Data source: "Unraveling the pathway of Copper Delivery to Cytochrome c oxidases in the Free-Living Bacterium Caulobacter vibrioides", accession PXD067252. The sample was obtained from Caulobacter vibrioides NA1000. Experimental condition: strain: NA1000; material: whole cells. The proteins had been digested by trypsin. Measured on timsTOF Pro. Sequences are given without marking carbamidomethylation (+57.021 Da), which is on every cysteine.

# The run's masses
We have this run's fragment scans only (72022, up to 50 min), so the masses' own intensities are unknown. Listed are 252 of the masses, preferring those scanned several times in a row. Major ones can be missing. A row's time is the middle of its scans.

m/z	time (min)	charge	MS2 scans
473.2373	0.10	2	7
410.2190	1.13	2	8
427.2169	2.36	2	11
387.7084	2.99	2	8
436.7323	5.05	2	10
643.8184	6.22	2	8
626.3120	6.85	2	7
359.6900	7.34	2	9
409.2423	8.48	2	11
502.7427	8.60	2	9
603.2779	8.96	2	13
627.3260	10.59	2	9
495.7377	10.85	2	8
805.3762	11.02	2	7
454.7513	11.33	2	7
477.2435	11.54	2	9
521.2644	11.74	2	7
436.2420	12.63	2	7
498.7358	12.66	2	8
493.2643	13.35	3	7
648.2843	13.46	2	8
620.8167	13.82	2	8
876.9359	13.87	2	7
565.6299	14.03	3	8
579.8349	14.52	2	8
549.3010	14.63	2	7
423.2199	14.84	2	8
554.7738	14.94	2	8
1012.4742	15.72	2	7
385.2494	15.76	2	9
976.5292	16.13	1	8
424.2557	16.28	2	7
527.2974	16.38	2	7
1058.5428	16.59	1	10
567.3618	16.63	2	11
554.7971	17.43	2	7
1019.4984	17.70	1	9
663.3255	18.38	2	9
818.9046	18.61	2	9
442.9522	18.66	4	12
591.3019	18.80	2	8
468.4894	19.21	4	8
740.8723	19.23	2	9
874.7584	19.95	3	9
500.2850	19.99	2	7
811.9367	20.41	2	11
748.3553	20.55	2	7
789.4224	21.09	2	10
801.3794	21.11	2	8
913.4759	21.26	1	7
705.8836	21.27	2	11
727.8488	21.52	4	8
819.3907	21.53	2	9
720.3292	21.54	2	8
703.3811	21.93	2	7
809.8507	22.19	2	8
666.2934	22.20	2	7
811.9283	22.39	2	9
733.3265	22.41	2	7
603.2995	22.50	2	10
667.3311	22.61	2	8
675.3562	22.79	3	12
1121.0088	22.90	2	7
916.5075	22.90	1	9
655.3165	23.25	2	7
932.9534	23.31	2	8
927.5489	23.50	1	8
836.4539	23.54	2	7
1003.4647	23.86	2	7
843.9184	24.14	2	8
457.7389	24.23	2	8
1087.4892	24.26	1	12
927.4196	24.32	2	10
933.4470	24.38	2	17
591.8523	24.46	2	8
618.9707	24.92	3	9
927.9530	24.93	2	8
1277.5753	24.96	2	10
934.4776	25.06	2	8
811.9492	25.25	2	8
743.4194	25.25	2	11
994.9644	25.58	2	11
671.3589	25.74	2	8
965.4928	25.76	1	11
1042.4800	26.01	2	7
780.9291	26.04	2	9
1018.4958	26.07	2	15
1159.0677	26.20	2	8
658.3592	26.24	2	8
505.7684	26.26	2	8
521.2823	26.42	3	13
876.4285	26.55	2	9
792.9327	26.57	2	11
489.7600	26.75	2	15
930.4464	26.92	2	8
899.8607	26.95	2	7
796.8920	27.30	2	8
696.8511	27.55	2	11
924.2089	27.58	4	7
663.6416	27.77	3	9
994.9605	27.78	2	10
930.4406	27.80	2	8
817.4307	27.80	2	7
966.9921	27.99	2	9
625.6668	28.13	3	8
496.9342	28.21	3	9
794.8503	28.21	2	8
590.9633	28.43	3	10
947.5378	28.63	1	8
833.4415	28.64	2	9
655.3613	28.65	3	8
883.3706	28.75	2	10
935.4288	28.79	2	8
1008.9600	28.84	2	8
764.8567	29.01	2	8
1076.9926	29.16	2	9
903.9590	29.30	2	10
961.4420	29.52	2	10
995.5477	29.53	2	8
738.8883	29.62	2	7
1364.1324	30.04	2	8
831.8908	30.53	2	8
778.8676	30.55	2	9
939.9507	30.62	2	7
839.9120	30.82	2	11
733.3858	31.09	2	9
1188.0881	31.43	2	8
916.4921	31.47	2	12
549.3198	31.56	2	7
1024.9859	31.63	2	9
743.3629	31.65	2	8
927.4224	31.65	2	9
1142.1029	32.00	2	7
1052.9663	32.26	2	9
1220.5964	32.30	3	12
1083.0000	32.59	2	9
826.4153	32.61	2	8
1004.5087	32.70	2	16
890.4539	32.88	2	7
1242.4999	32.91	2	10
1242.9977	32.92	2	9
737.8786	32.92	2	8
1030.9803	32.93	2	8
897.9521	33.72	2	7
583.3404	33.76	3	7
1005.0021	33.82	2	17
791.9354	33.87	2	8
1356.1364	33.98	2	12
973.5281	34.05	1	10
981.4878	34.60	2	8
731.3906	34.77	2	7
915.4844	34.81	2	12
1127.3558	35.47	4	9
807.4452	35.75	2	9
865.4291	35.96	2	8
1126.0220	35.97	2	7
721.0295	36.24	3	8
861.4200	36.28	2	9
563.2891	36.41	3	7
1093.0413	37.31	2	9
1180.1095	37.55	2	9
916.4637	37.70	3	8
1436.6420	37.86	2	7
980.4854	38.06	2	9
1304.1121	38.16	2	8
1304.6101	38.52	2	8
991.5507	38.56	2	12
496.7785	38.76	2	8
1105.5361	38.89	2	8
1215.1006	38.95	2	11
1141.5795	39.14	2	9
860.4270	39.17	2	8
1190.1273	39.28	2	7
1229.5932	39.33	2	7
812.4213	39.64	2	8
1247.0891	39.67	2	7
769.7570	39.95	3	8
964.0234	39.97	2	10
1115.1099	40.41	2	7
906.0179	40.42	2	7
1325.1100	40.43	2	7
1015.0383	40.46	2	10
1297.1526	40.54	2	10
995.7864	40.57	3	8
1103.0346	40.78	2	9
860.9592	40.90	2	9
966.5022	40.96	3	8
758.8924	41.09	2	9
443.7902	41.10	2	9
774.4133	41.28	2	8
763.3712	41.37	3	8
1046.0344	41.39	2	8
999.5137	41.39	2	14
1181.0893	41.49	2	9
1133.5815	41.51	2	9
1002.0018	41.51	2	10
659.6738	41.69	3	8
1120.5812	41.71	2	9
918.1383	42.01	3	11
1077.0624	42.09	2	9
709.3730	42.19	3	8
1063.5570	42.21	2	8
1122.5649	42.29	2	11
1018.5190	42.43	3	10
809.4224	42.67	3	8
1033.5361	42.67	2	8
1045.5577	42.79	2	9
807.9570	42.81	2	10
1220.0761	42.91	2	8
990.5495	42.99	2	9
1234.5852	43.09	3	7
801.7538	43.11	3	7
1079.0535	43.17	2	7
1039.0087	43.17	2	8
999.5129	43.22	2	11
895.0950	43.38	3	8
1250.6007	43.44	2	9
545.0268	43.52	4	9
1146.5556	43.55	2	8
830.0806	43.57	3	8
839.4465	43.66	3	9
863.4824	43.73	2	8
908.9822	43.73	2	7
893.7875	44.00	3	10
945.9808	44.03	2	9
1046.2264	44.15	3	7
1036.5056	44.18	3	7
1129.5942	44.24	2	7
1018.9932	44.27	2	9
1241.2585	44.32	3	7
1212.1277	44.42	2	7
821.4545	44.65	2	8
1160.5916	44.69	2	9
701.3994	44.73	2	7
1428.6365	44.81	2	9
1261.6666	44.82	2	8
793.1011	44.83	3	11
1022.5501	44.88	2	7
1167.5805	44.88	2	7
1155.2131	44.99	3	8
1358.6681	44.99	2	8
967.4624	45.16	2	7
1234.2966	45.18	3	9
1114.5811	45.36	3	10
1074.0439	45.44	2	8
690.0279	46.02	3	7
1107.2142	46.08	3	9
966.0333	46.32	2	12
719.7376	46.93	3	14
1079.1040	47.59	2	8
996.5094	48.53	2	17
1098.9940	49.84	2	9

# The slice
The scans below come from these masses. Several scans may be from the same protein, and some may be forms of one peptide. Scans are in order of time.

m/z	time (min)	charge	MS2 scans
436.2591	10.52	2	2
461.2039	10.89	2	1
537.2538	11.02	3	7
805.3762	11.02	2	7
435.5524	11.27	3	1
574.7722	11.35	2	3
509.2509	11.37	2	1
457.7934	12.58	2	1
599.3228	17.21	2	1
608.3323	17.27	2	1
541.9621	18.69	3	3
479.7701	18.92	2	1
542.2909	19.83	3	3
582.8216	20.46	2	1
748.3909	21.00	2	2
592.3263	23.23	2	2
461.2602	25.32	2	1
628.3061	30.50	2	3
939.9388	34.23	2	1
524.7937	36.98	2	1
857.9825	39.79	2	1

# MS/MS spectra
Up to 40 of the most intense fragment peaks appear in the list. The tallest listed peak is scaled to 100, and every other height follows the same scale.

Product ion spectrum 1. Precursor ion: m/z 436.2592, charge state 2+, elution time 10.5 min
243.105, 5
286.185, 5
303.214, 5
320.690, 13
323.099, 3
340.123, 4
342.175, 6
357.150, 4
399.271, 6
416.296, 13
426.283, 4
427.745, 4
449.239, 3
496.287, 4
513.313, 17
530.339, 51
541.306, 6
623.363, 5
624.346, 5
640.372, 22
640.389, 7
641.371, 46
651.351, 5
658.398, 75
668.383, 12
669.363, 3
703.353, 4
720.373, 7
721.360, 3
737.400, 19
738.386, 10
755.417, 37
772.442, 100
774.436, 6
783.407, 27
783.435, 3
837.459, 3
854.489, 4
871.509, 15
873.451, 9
Rank 1: VNQNLKR [firm, 99%]
Ion assignments: 303.214 y2 | 416.296 y3 | 530.339 y4 | 658.398 y5 | 772.442 y6 | 342.175 b3 | 286.185 y2-NH3 | 399.271 y3-NH3 | 513.313 y4-NH3 | 641.371 y5-NH3 | 755.417 y6-NH3 | 427.745 precursor-NH3^2 | 871.509 precursor | 357.150 internal NQN

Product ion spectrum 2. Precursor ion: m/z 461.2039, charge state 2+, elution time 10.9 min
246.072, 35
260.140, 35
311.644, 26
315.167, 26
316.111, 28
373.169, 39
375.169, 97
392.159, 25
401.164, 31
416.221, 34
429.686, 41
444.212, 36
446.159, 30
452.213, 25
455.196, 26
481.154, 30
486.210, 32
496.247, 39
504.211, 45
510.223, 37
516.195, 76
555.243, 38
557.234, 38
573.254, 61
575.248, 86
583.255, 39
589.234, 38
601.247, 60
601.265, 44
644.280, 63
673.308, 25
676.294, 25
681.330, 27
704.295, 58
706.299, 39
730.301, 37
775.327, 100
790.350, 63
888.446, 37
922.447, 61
Rank 1: MKDEAEAQ [firm, 99%]
Ion assignments: 790.350 y7 | 260.140 b2 | 375.169 b3 | 504.211 b4 | 575.248 b5 | 704.295 b6 | 775.327 b7 | 401.164 y4-NH3 | 557.234 b5-H2O | 676.294 a6 | 316.111 internal DEA | 373.169 internal KDE

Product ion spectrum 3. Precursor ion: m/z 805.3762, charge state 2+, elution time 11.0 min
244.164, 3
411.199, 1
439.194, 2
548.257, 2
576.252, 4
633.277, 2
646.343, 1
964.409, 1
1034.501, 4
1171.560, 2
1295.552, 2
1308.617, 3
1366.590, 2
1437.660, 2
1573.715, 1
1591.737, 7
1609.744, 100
Rank 1: ATEHHGTTETTEAPK [firm, 99%]
Ion assignments: 244.164 y2 | 646.343 y6 | 1034.501 y10 | 1171.560 y11 | 1308.617 y12 | 1437.660 y13 | 439.194 b4 | 576.252 b5 | 633.277 b6 | 964.409 b9 | 1295.552 b12 | 1366.590 b13 | 411.199 a4 | 548.257 a5 | 1609.744 precursor

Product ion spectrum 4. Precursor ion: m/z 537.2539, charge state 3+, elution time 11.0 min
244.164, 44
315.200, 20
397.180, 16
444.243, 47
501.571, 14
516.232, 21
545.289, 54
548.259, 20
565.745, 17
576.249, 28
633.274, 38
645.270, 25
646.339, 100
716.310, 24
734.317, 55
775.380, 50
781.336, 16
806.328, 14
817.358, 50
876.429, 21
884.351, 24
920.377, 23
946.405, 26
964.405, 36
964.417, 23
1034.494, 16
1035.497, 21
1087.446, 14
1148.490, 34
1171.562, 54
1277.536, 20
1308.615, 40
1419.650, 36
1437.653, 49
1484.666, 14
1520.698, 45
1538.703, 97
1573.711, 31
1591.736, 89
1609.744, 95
Same neutral mass as scan 3, in a different charge state and at about the same time. Recurring here: that scan's b6, b9, y2, y6, y10, y11, y12 and y13.
Rank 1: ATEHHGTTETTEAPK [firm, 99%]
Ion assignments: 244.164 y2 | 315.200 y3 | 444.243 y4 | 545.289 y5 | 646.339 y6 | 775.380 y7 | 876.429 y8 | 1034.494 y10 | 1171.562 y11 | 1308.615 y12 | 1437.653 y13 | 1538.703 y14 | 576.249 b5 | 633.274 b6 | 734.317 b7 | 964.417 b9 | 1419.650 y13-H2O | 1520.698 y14-H2O | 716.310 b7-H2O | 817.358 b8-H2O | 946.405 b9-H2O | 1148.490 b11-H2O | 1277.536 b12-H2O | 1609.744 precursor | 397.180 internal HGTT

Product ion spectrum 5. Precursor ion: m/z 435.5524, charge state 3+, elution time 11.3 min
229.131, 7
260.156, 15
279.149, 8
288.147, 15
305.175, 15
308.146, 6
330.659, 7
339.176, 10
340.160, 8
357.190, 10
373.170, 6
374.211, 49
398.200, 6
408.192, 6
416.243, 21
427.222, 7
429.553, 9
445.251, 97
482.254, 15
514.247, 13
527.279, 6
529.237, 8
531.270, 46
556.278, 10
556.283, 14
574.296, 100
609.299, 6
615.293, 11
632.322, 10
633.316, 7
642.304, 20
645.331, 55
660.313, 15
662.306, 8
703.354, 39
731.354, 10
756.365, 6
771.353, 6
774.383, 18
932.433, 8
Rank 1: RMKDEAEAQAR [firm, 99%]
Ion assignments: 374.211 y3 | 445.251 y4 | 574.296 y5 | 645.331 y6 | 774.383 y7 | 288.147 b2 | 416.243 b3 | 531.270 b4 | 660.313 b5 | 330.659 b5^2 | 731.354 b6 | 229.131 y2-NH3 | 357.190 y3-NH3 | 556.283 y5-H2O | 756.365 y7-H2O | 514.247 b4-NH3 | 642.304 b5-H2O | 260.156 a2 | 632.322 a5 | 703.354 a6 | 429.553 precursor-H2O^3 | 373.170 internal KDE

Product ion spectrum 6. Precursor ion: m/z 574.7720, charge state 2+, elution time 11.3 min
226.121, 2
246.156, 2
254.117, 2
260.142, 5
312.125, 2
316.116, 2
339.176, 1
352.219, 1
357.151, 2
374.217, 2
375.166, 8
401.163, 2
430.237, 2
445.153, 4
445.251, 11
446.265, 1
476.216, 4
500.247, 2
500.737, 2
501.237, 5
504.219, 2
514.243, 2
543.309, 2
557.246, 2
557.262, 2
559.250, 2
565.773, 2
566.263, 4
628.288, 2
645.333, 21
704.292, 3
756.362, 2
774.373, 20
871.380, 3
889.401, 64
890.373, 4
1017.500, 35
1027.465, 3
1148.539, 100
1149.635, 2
Compared with scan 5, this peptide measures about 156.11 Da lighter. Shared peaks include that scan's y3, y4, y6 and y7. Shifted by that mass: scan 5's b3 to 260.142 (b2 here), b4 to 375.166 (b3 here).
Rank 1: MKDEAEAQAR [firm, 99%]
Ion assignments: 246.156 y2 | 374.217 y3 | 445.251 y4 | 645.333 y6 | 774.373 y7 | 889.401 y8 | 1017.500 y9 | 260.142 b2 | 375.166 b3 | 704.292 b6 | 756.362 y7-H2O | 500.247 y9-H2O^2 | 500.737 y9-NH3^2 | 566.263 precursor-NH3^2 | 1148.539 precursor | 316.116 internal DEA | 445.153 internal DEAE

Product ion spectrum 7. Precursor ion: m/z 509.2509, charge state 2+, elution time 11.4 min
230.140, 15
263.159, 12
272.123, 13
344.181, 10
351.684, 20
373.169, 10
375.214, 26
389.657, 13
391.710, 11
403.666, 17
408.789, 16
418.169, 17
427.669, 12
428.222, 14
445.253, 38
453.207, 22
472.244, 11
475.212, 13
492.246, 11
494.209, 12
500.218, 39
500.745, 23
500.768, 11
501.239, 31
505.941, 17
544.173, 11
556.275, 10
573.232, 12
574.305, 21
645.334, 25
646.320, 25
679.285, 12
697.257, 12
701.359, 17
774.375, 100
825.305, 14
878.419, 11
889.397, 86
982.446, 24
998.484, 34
Compared with scan 6, this peptide measures about 131.04 Da lighter. The peaks in common include that scan's y4, y6, y7 and y8.
Rank 1: KDEAEAQAR [firm, 99%]
Ion assignments: 445.253 y4 | 574.305 y5 | 645.334 y6 | 774.375 y7 | 889.397 y8 | 373.169 b3 | 428.222 y4-NH3 | 556.275 y5-H2O | 500.745 precursor-NH3^2 | 272.123 internal AEA

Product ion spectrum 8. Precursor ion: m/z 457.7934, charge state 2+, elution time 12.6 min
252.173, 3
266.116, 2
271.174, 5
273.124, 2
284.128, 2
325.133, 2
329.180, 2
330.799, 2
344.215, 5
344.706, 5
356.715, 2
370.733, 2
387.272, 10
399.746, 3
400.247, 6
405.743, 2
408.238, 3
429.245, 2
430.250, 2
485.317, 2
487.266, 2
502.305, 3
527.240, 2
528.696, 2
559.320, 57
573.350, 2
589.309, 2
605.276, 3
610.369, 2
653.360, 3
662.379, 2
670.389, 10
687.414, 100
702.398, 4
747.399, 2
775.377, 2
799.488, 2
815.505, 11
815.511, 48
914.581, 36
Rank 1: VKKGDVLR [firm, 99%]
Ion assignments: 387.272 y3 | 502.305 y4 | 559.320 y5 | 687.414 y6 | 344.215 y6^2 | 815.511 y7 | 370.733 b7^2 | 271.174 y2-NH3 | 670.389 y6-NH3 | 399.746 y7-NH3^2 | 914.581 precursor | 429.245 internal KKGD

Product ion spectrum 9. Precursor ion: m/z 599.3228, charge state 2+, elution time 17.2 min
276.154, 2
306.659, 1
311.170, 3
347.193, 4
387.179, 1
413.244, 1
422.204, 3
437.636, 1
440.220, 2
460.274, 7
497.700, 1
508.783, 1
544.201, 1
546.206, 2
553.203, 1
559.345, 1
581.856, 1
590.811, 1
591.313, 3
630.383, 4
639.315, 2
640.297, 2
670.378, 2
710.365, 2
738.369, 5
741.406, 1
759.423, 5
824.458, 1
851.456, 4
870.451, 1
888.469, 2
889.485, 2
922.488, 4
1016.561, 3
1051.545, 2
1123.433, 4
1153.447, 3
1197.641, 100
Rank 1: not identified

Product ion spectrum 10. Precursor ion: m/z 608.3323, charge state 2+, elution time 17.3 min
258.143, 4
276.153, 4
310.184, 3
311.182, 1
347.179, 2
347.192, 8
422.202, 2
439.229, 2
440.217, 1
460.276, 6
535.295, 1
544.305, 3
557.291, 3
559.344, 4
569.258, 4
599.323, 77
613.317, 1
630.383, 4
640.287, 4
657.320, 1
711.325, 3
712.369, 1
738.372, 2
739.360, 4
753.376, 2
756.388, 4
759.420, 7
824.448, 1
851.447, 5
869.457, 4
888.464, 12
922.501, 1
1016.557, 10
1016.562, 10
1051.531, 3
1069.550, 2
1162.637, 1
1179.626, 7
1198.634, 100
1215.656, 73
Rank 1: QAKEEAVLAEK [firm, 99%]
Ion assignments: 276.153 y2 | 347.192 y3 | 460.276 y4 | 559.344 y5 | 630.383 y6 | 759.420 y7 | 888.464 y8 | 1016.562 y9 | 544.305 y10^2 | 657.320 b6 | 756.388 b7 | 1069.550 b10 | 258.143 y2-H2O | 535.295 y10-H2O^2 | 310.184 b3-H2O | 439.229 b4-H2O | 440.217 b4-NH3 | 569.258 b5-NH3 | 640.287 b6-NH3 | 738.372 b7-H2O | 739.360 b7-NH3 | 922.501 b9-H2O | 1051.531 b10-H2O | 599.323 precursor-H2O^2 | 1215.656 precursor

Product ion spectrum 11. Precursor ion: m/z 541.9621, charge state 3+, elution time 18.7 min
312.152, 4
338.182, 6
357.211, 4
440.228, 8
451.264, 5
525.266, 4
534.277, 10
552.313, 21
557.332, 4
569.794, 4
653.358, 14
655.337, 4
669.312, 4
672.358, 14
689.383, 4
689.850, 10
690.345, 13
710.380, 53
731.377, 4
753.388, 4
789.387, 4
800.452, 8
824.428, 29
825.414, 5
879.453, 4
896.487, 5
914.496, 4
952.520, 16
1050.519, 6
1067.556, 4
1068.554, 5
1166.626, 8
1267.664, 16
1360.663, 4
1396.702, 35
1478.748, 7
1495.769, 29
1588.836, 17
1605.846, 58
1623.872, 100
Rank 1: KVETVDKNGTTLYR [firm, 99%]
Ion assignments: 338.182 y2 | 451.264 y3 | 552.313 y4 | 653.358 y5 | 710.380 y6 | 824.428 y7 | 952.520 y8 | 1067.556 y9 | 534.277 y9^2 | 1166.626 y10 | 1267.664 y11 | 1396.702 y12 | 1495.769 y13 | 357.211 b3 | 557.332 b5 | 672.358 b6 | 800.452 b7 | 914.496 b8 | 1050.519 y9-NH3 | 525.266 y9-H2O^2 | 689.850 y12-H2O^2 | 690.345 y12-NH3^2 | 1478.748 y13-NH3 | 655.337 b6-NH3 | 896.487 b8-H2O | 1623.872 precursor | 1068.554 y9+i

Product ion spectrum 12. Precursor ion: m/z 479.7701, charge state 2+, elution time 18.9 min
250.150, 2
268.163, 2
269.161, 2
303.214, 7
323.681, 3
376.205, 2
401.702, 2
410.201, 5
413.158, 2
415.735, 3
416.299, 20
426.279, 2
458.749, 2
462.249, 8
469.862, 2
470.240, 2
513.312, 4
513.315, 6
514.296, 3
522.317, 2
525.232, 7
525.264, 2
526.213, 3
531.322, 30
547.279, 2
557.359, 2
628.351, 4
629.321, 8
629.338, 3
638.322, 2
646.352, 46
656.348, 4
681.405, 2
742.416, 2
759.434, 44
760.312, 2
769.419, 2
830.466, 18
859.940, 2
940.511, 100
Rank 1: QALDDLKR [firm, 99%]
Ion assignments: 303.214 y2 | 416.299 y3 | 531.322 y4 | 646.352 y5 | 323.681 y5^2 | 759.434 y6 | 830.466 y7 | 415.735 y7^2 | 513.315 y4-H2O | 514.296 y4-NH3 | 628.351 y5-H2O | 629.321 y5-NH3 | 742.416 y6-NH3 | 410.201 b4-H2O | 525.232 b5-H2O | 526.213 b5-NH3 | 638.322 b6-H2O

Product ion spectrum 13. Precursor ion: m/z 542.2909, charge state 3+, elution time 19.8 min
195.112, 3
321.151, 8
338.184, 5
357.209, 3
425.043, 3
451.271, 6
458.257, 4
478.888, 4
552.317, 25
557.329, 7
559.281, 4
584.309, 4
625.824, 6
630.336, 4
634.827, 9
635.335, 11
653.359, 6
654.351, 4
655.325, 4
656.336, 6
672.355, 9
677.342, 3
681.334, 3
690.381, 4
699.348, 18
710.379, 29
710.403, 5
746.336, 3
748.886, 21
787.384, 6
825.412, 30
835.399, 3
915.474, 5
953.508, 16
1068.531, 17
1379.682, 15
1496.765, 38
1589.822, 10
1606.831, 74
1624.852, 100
Compared with scan 11, this peptide measures about 0.99 Da heavier. Shared peaks include scan 11's b3, b5, b6, y2, y3, y4, y5 and y6. Moved by the same mass: that scan's b8 to 915.474, y7 to 825.412, y8 to 953.508, y9 to 1068.531, y13 to 1496.765.
Rank 1: KVETVDKN(deam)GTTLYR [firm, 99%]
Ion assignments: 338.184 y2 | 451.271 y3 | 552.317 y4 | 653.359 y5 | 710.379 y6 | 825.412 y7 | 953.508 y8 | 1068.531 y9 | 584.309 y10^2 | 634.827 y11^2 | 699.348 y12^2 | 1496.765 y13 | 748.886 y13^2 | 357.209 b3 | 458.257 b4 | 557.329 b5 | 672.355 b6 | 915.474 b8 | 321.151 y2-NH3 | 625.824 y11-H2O^2 | 1379.682 y12-H2O | 654.351 b6-H2O | 655.325 b6-NH3 | 635.335 b12-H2O^2 | 1624.852 precursor

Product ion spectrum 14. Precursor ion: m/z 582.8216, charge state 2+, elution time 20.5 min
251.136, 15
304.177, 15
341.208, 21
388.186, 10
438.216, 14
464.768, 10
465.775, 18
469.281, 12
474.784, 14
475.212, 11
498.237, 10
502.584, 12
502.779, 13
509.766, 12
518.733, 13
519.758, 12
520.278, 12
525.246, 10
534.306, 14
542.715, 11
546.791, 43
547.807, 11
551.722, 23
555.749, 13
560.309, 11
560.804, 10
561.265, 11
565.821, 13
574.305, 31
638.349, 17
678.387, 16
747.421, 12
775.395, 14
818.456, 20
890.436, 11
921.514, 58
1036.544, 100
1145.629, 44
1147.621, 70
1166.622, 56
Rank 1: KDGSVIRFDK [firm, 99%]
Ion assignments: 678.387 y5 | 921.514 y8 | 1036.544 y9 | 388.186 b4 | 509.766 b9^2 | 574.305 precursor-NH3^2

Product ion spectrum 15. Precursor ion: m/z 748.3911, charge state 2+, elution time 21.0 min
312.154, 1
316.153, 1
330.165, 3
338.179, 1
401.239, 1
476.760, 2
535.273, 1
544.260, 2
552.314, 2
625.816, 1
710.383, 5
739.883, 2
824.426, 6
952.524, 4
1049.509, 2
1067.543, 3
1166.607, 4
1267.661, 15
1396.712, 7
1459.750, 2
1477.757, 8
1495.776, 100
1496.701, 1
Relative to scan 11, the neutral mass is about 128.10 Da lighter. The peaks in common include scan 11's y4, y6, y7, y8, y9, y10, y11 and y12. Moved by the same mass: scan 11's b6 to 544.260 (b5 here).
Rank 1: VETVDKNGTTLYR [firm, 99%]
Ion assignments: 338.179 y2 | 552.314 y4 | 710.383 y6 | 824.426 y7 | 952.524 y8 | 476.760 y8^2 | 1067.543 y9 | 1166.607 y10 | 1267.661 y11 | 1396.712 y12 | 330.165 b3 | 544.260 b5 | 625.816 y11-NH3^2 | 312.154 b3-H2O | 739.883 precursor-NH3^2 | 1495.776 precursor

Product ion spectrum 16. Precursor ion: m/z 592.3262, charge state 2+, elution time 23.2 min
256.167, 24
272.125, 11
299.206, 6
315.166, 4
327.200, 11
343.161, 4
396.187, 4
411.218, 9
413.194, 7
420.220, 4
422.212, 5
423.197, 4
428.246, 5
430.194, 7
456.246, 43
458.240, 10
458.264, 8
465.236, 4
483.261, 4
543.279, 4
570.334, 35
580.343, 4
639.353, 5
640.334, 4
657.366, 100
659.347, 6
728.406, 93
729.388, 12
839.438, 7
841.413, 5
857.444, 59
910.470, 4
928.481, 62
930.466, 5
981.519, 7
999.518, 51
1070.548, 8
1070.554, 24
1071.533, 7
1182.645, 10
Rank 1: LAAAEASIQT(-h2o)AR [fair, 75%]
Ion assignments: 570.334 y5 | 657.366 y6 | 728.406 y7 | 857.444 y8 | 928.481 y9 | 999.518 y10 | 1070.554 y11 | 256.167 b3 | 327.200 b4 | 456.246 b5 | 639.353 y6-H2O | 640.334 y6-NH3 | 839.438 y8-H2O | 420.220 y8-H2O^2 | 910.470 y9-H2O | 299.206 a4 | 428.246 a5 | 272.125 internal AAE | 343.161 internal AAAE

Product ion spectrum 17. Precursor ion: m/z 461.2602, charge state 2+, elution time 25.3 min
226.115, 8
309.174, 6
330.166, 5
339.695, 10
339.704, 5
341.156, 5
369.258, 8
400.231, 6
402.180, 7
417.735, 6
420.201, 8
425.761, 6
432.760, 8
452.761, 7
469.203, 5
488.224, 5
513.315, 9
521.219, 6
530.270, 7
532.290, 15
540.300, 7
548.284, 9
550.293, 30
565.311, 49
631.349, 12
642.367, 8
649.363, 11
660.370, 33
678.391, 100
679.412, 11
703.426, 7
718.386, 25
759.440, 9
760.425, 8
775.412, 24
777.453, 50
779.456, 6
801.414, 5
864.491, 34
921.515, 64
Rank 1: GSVIRFDK [firm, 99%]
Ion assignments: 565.311 y4 | 678.391 y5 | 339.704 y5^2 | 777.453 y6 | 864.491 y7 | 513.315 b5 | 660.370 b6 | 775.412 b7 | 548.284 y4-NH3 | 759.440 y6-H2O | 760.425 y6-NH3 | 226.115 b3-H2O | 642.367 b6-H2O | 921.515 precursor | 369.258 internal VIR | 532.290 internal IRFD

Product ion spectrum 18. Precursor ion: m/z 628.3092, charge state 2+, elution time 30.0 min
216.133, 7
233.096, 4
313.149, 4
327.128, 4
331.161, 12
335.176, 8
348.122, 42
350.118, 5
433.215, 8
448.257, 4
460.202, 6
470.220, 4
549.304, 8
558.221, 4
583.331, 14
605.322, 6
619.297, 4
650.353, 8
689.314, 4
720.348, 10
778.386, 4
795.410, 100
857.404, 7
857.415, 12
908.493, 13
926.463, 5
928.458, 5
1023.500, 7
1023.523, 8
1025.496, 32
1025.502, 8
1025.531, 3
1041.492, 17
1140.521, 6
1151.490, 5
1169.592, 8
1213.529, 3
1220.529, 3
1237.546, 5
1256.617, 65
Rank 1: TMDIPDSLAHR [good, 90%]
Ion assignments: 583.331 y5 | 795.410 y7 | 908.493 y8 | 1023.523 y9 | 233.096 b2 | 348.122 b3 | 778.386 y7-NH3
Further peaks fit a co-eluting peptide: SKDEFTTLMGK (2+, m/z 628.81): 216.133 b2 | 331.161 b3 | 335.176 y3 | 448.257 y4 | 460.202 b4 | 549.304 y5 | 650.353 y6 | 926.463 y8 | 1041.492 y9 | 1169.592 y10

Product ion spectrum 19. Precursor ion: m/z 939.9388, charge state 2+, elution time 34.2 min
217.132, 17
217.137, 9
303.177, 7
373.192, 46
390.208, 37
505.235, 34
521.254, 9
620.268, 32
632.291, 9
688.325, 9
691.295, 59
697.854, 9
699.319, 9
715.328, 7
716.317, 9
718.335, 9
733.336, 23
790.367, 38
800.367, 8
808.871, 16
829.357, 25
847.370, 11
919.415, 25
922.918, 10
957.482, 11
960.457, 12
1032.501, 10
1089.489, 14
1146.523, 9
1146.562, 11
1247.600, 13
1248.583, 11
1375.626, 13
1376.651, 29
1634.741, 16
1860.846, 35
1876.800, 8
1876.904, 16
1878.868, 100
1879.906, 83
Rank 1: MIQMQTNLEVADN(deam)SGAR [firm, 99%]
Ion assignments: 303.177 y3 | 390.208 y4 | 505.235 y5 | 620.268 y6 | 691.295 y7 | 790.367 y8 | 919.415 y9 | 1032.501 y10 | 1146.523 y11 | 1247.600 y12 | 1375.626 y13 | 688.325 y13^2 | 1634.741 y15 | 373.192 b3 | 632.291 b5 | 733.336 b6 | 847.370 b7 | 960.457 b8 | 1089.489 b9 | 808.871 y15-H2O^2 | 715.328 b6-H2O | 716.317 b6-NH3 | 829.357 b7-H2O | 217.137 a2 | 1878.868 precursor

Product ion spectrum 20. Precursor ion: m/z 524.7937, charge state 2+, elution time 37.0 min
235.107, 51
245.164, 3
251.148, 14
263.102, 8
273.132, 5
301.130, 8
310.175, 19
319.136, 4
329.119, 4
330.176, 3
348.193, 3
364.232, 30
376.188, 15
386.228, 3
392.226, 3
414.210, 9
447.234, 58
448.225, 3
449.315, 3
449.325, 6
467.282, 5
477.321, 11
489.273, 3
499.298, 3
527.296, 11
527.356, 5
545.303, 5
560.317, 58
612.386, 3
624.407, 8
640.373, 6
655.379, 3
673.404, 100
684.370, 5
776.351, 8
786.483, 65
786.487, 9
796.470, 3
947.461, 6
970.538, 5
Rank 1: DFIILHYK [firm, 99%]
Ion assignments: 310.175 y2 | 447.234 y3 | 560.317 y4 | 673.404 y5 | 786.487 y6 | 467.282 y7^2 | 263.102 b2 | 376.188 b3 | 489.273 b4 | 235.107 a2 | 348.193 a3 | 251.148 internal LH | 273.132 internal HY-CO | 301.130 internal HY | 364.232 internal ILH | 477.321 internal IILH | 527.296 internal ILHY

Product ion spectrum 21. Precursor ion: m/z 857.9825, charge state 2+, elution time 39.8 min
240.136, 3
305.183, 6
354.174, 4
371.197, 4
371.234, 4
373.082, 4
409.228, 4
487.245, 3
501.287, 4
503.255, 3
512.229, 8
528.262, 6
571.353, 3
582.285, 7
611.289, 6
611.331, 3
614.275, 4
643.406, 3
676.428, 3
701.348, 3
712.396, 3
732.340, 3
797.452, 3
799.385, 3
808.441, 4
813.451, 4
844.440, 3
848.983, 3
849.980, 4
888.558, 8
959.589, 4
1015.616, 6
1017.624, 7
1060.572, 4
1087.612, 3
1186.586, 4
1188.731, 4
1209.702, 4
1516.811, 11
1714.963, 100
Rank 1: VVAEETAGAIVEKLTGK [good, 90%]
Ion assignments: 305.183 y3 | 1015.616 y10 | 1516.811 y15 | 808.441 y16^2 | 528.262 b5 | 611.289 b6-H2O | 848.983 precursor-H2O^2

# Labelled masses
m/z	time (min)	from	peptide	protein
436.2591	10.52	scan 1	VNQNLKR	rplN
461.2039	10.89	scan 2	MKDEAEAQ	atpF
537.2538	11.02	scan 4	ATEHHGTTETTEAPK	atpF
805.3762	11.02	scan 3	ATEHHGTTETTEAPK	atpF
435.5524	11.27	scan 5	RMKDEAEAQAR	atpF
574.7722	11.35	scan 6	MKDEAEAQAR	atpF
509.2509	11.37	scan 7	KDEAEAQAR	atpF
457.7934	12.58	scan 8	VKKGDVLR	rplN
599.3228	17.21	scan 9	no label	-
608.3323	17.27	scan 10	QAKEEAVLAEK	atpF
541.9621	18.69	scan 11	KVETVDKNGTTLYR	ftsN
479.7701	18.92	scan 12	QALDDLKR	Tryptophan halogenase (A0A0H3C8I7)
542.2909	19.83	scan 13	KVETVDKN(deam)GTTLYR	ftsN
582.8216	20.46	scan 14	KDGSVIRFDK	rplN
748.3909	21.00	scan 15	VETVDKNGTTLYR	ftsN
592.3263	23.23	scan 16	LAAAEASIQT(-h2o)AR (uncertain)	atpF, if the peptide is right
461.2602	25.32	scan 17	GSVIRFDK	rplN
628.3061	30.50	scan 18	TMDIPDSLAHR	Tryptophan halogenase (A0A0H3C8I7)
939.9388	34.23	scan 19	MIQMQTNLEVADN(deam)SGAR	rplN
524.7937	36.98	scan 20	DFIILHYK	Tryptophan halogenase (A0A0H3C8I7)
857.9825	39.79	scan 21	VVAEETAGAIVEKLTGK	atpF

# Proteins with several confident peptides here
- Scans 1, 8, 14, 17 and 19: 5 peptides of Large ribosomal subunit protein uL14 (rplN, B8H4E4). These scans cover residues 1-17, 52-59 and 65-81 of its 122 residues.
- Scans 2, 3, 4, 5, 6, 7, 10 and 21: 7 peptides of ATP synthase subunit b (atpF, A0A0H3C3F7). These scans cover residues 2-16, 76-86, 118-128 and 149-165 of its 177 residues. Scan 16 may belong here too.
- Scans 11, 13 and 15: 2 peptides of Cell division protein FtsN (ftsN, B8GX61). These scans cover residues 224-237 of its 266 residues.
- Scans 12, 18 and 20: 3 peptides of Tryptophan halogenase (CCNA_01054, A0A0H3C8I7). These scans cover residues 381-388, 403-413 and 464-471 of its 499 residues.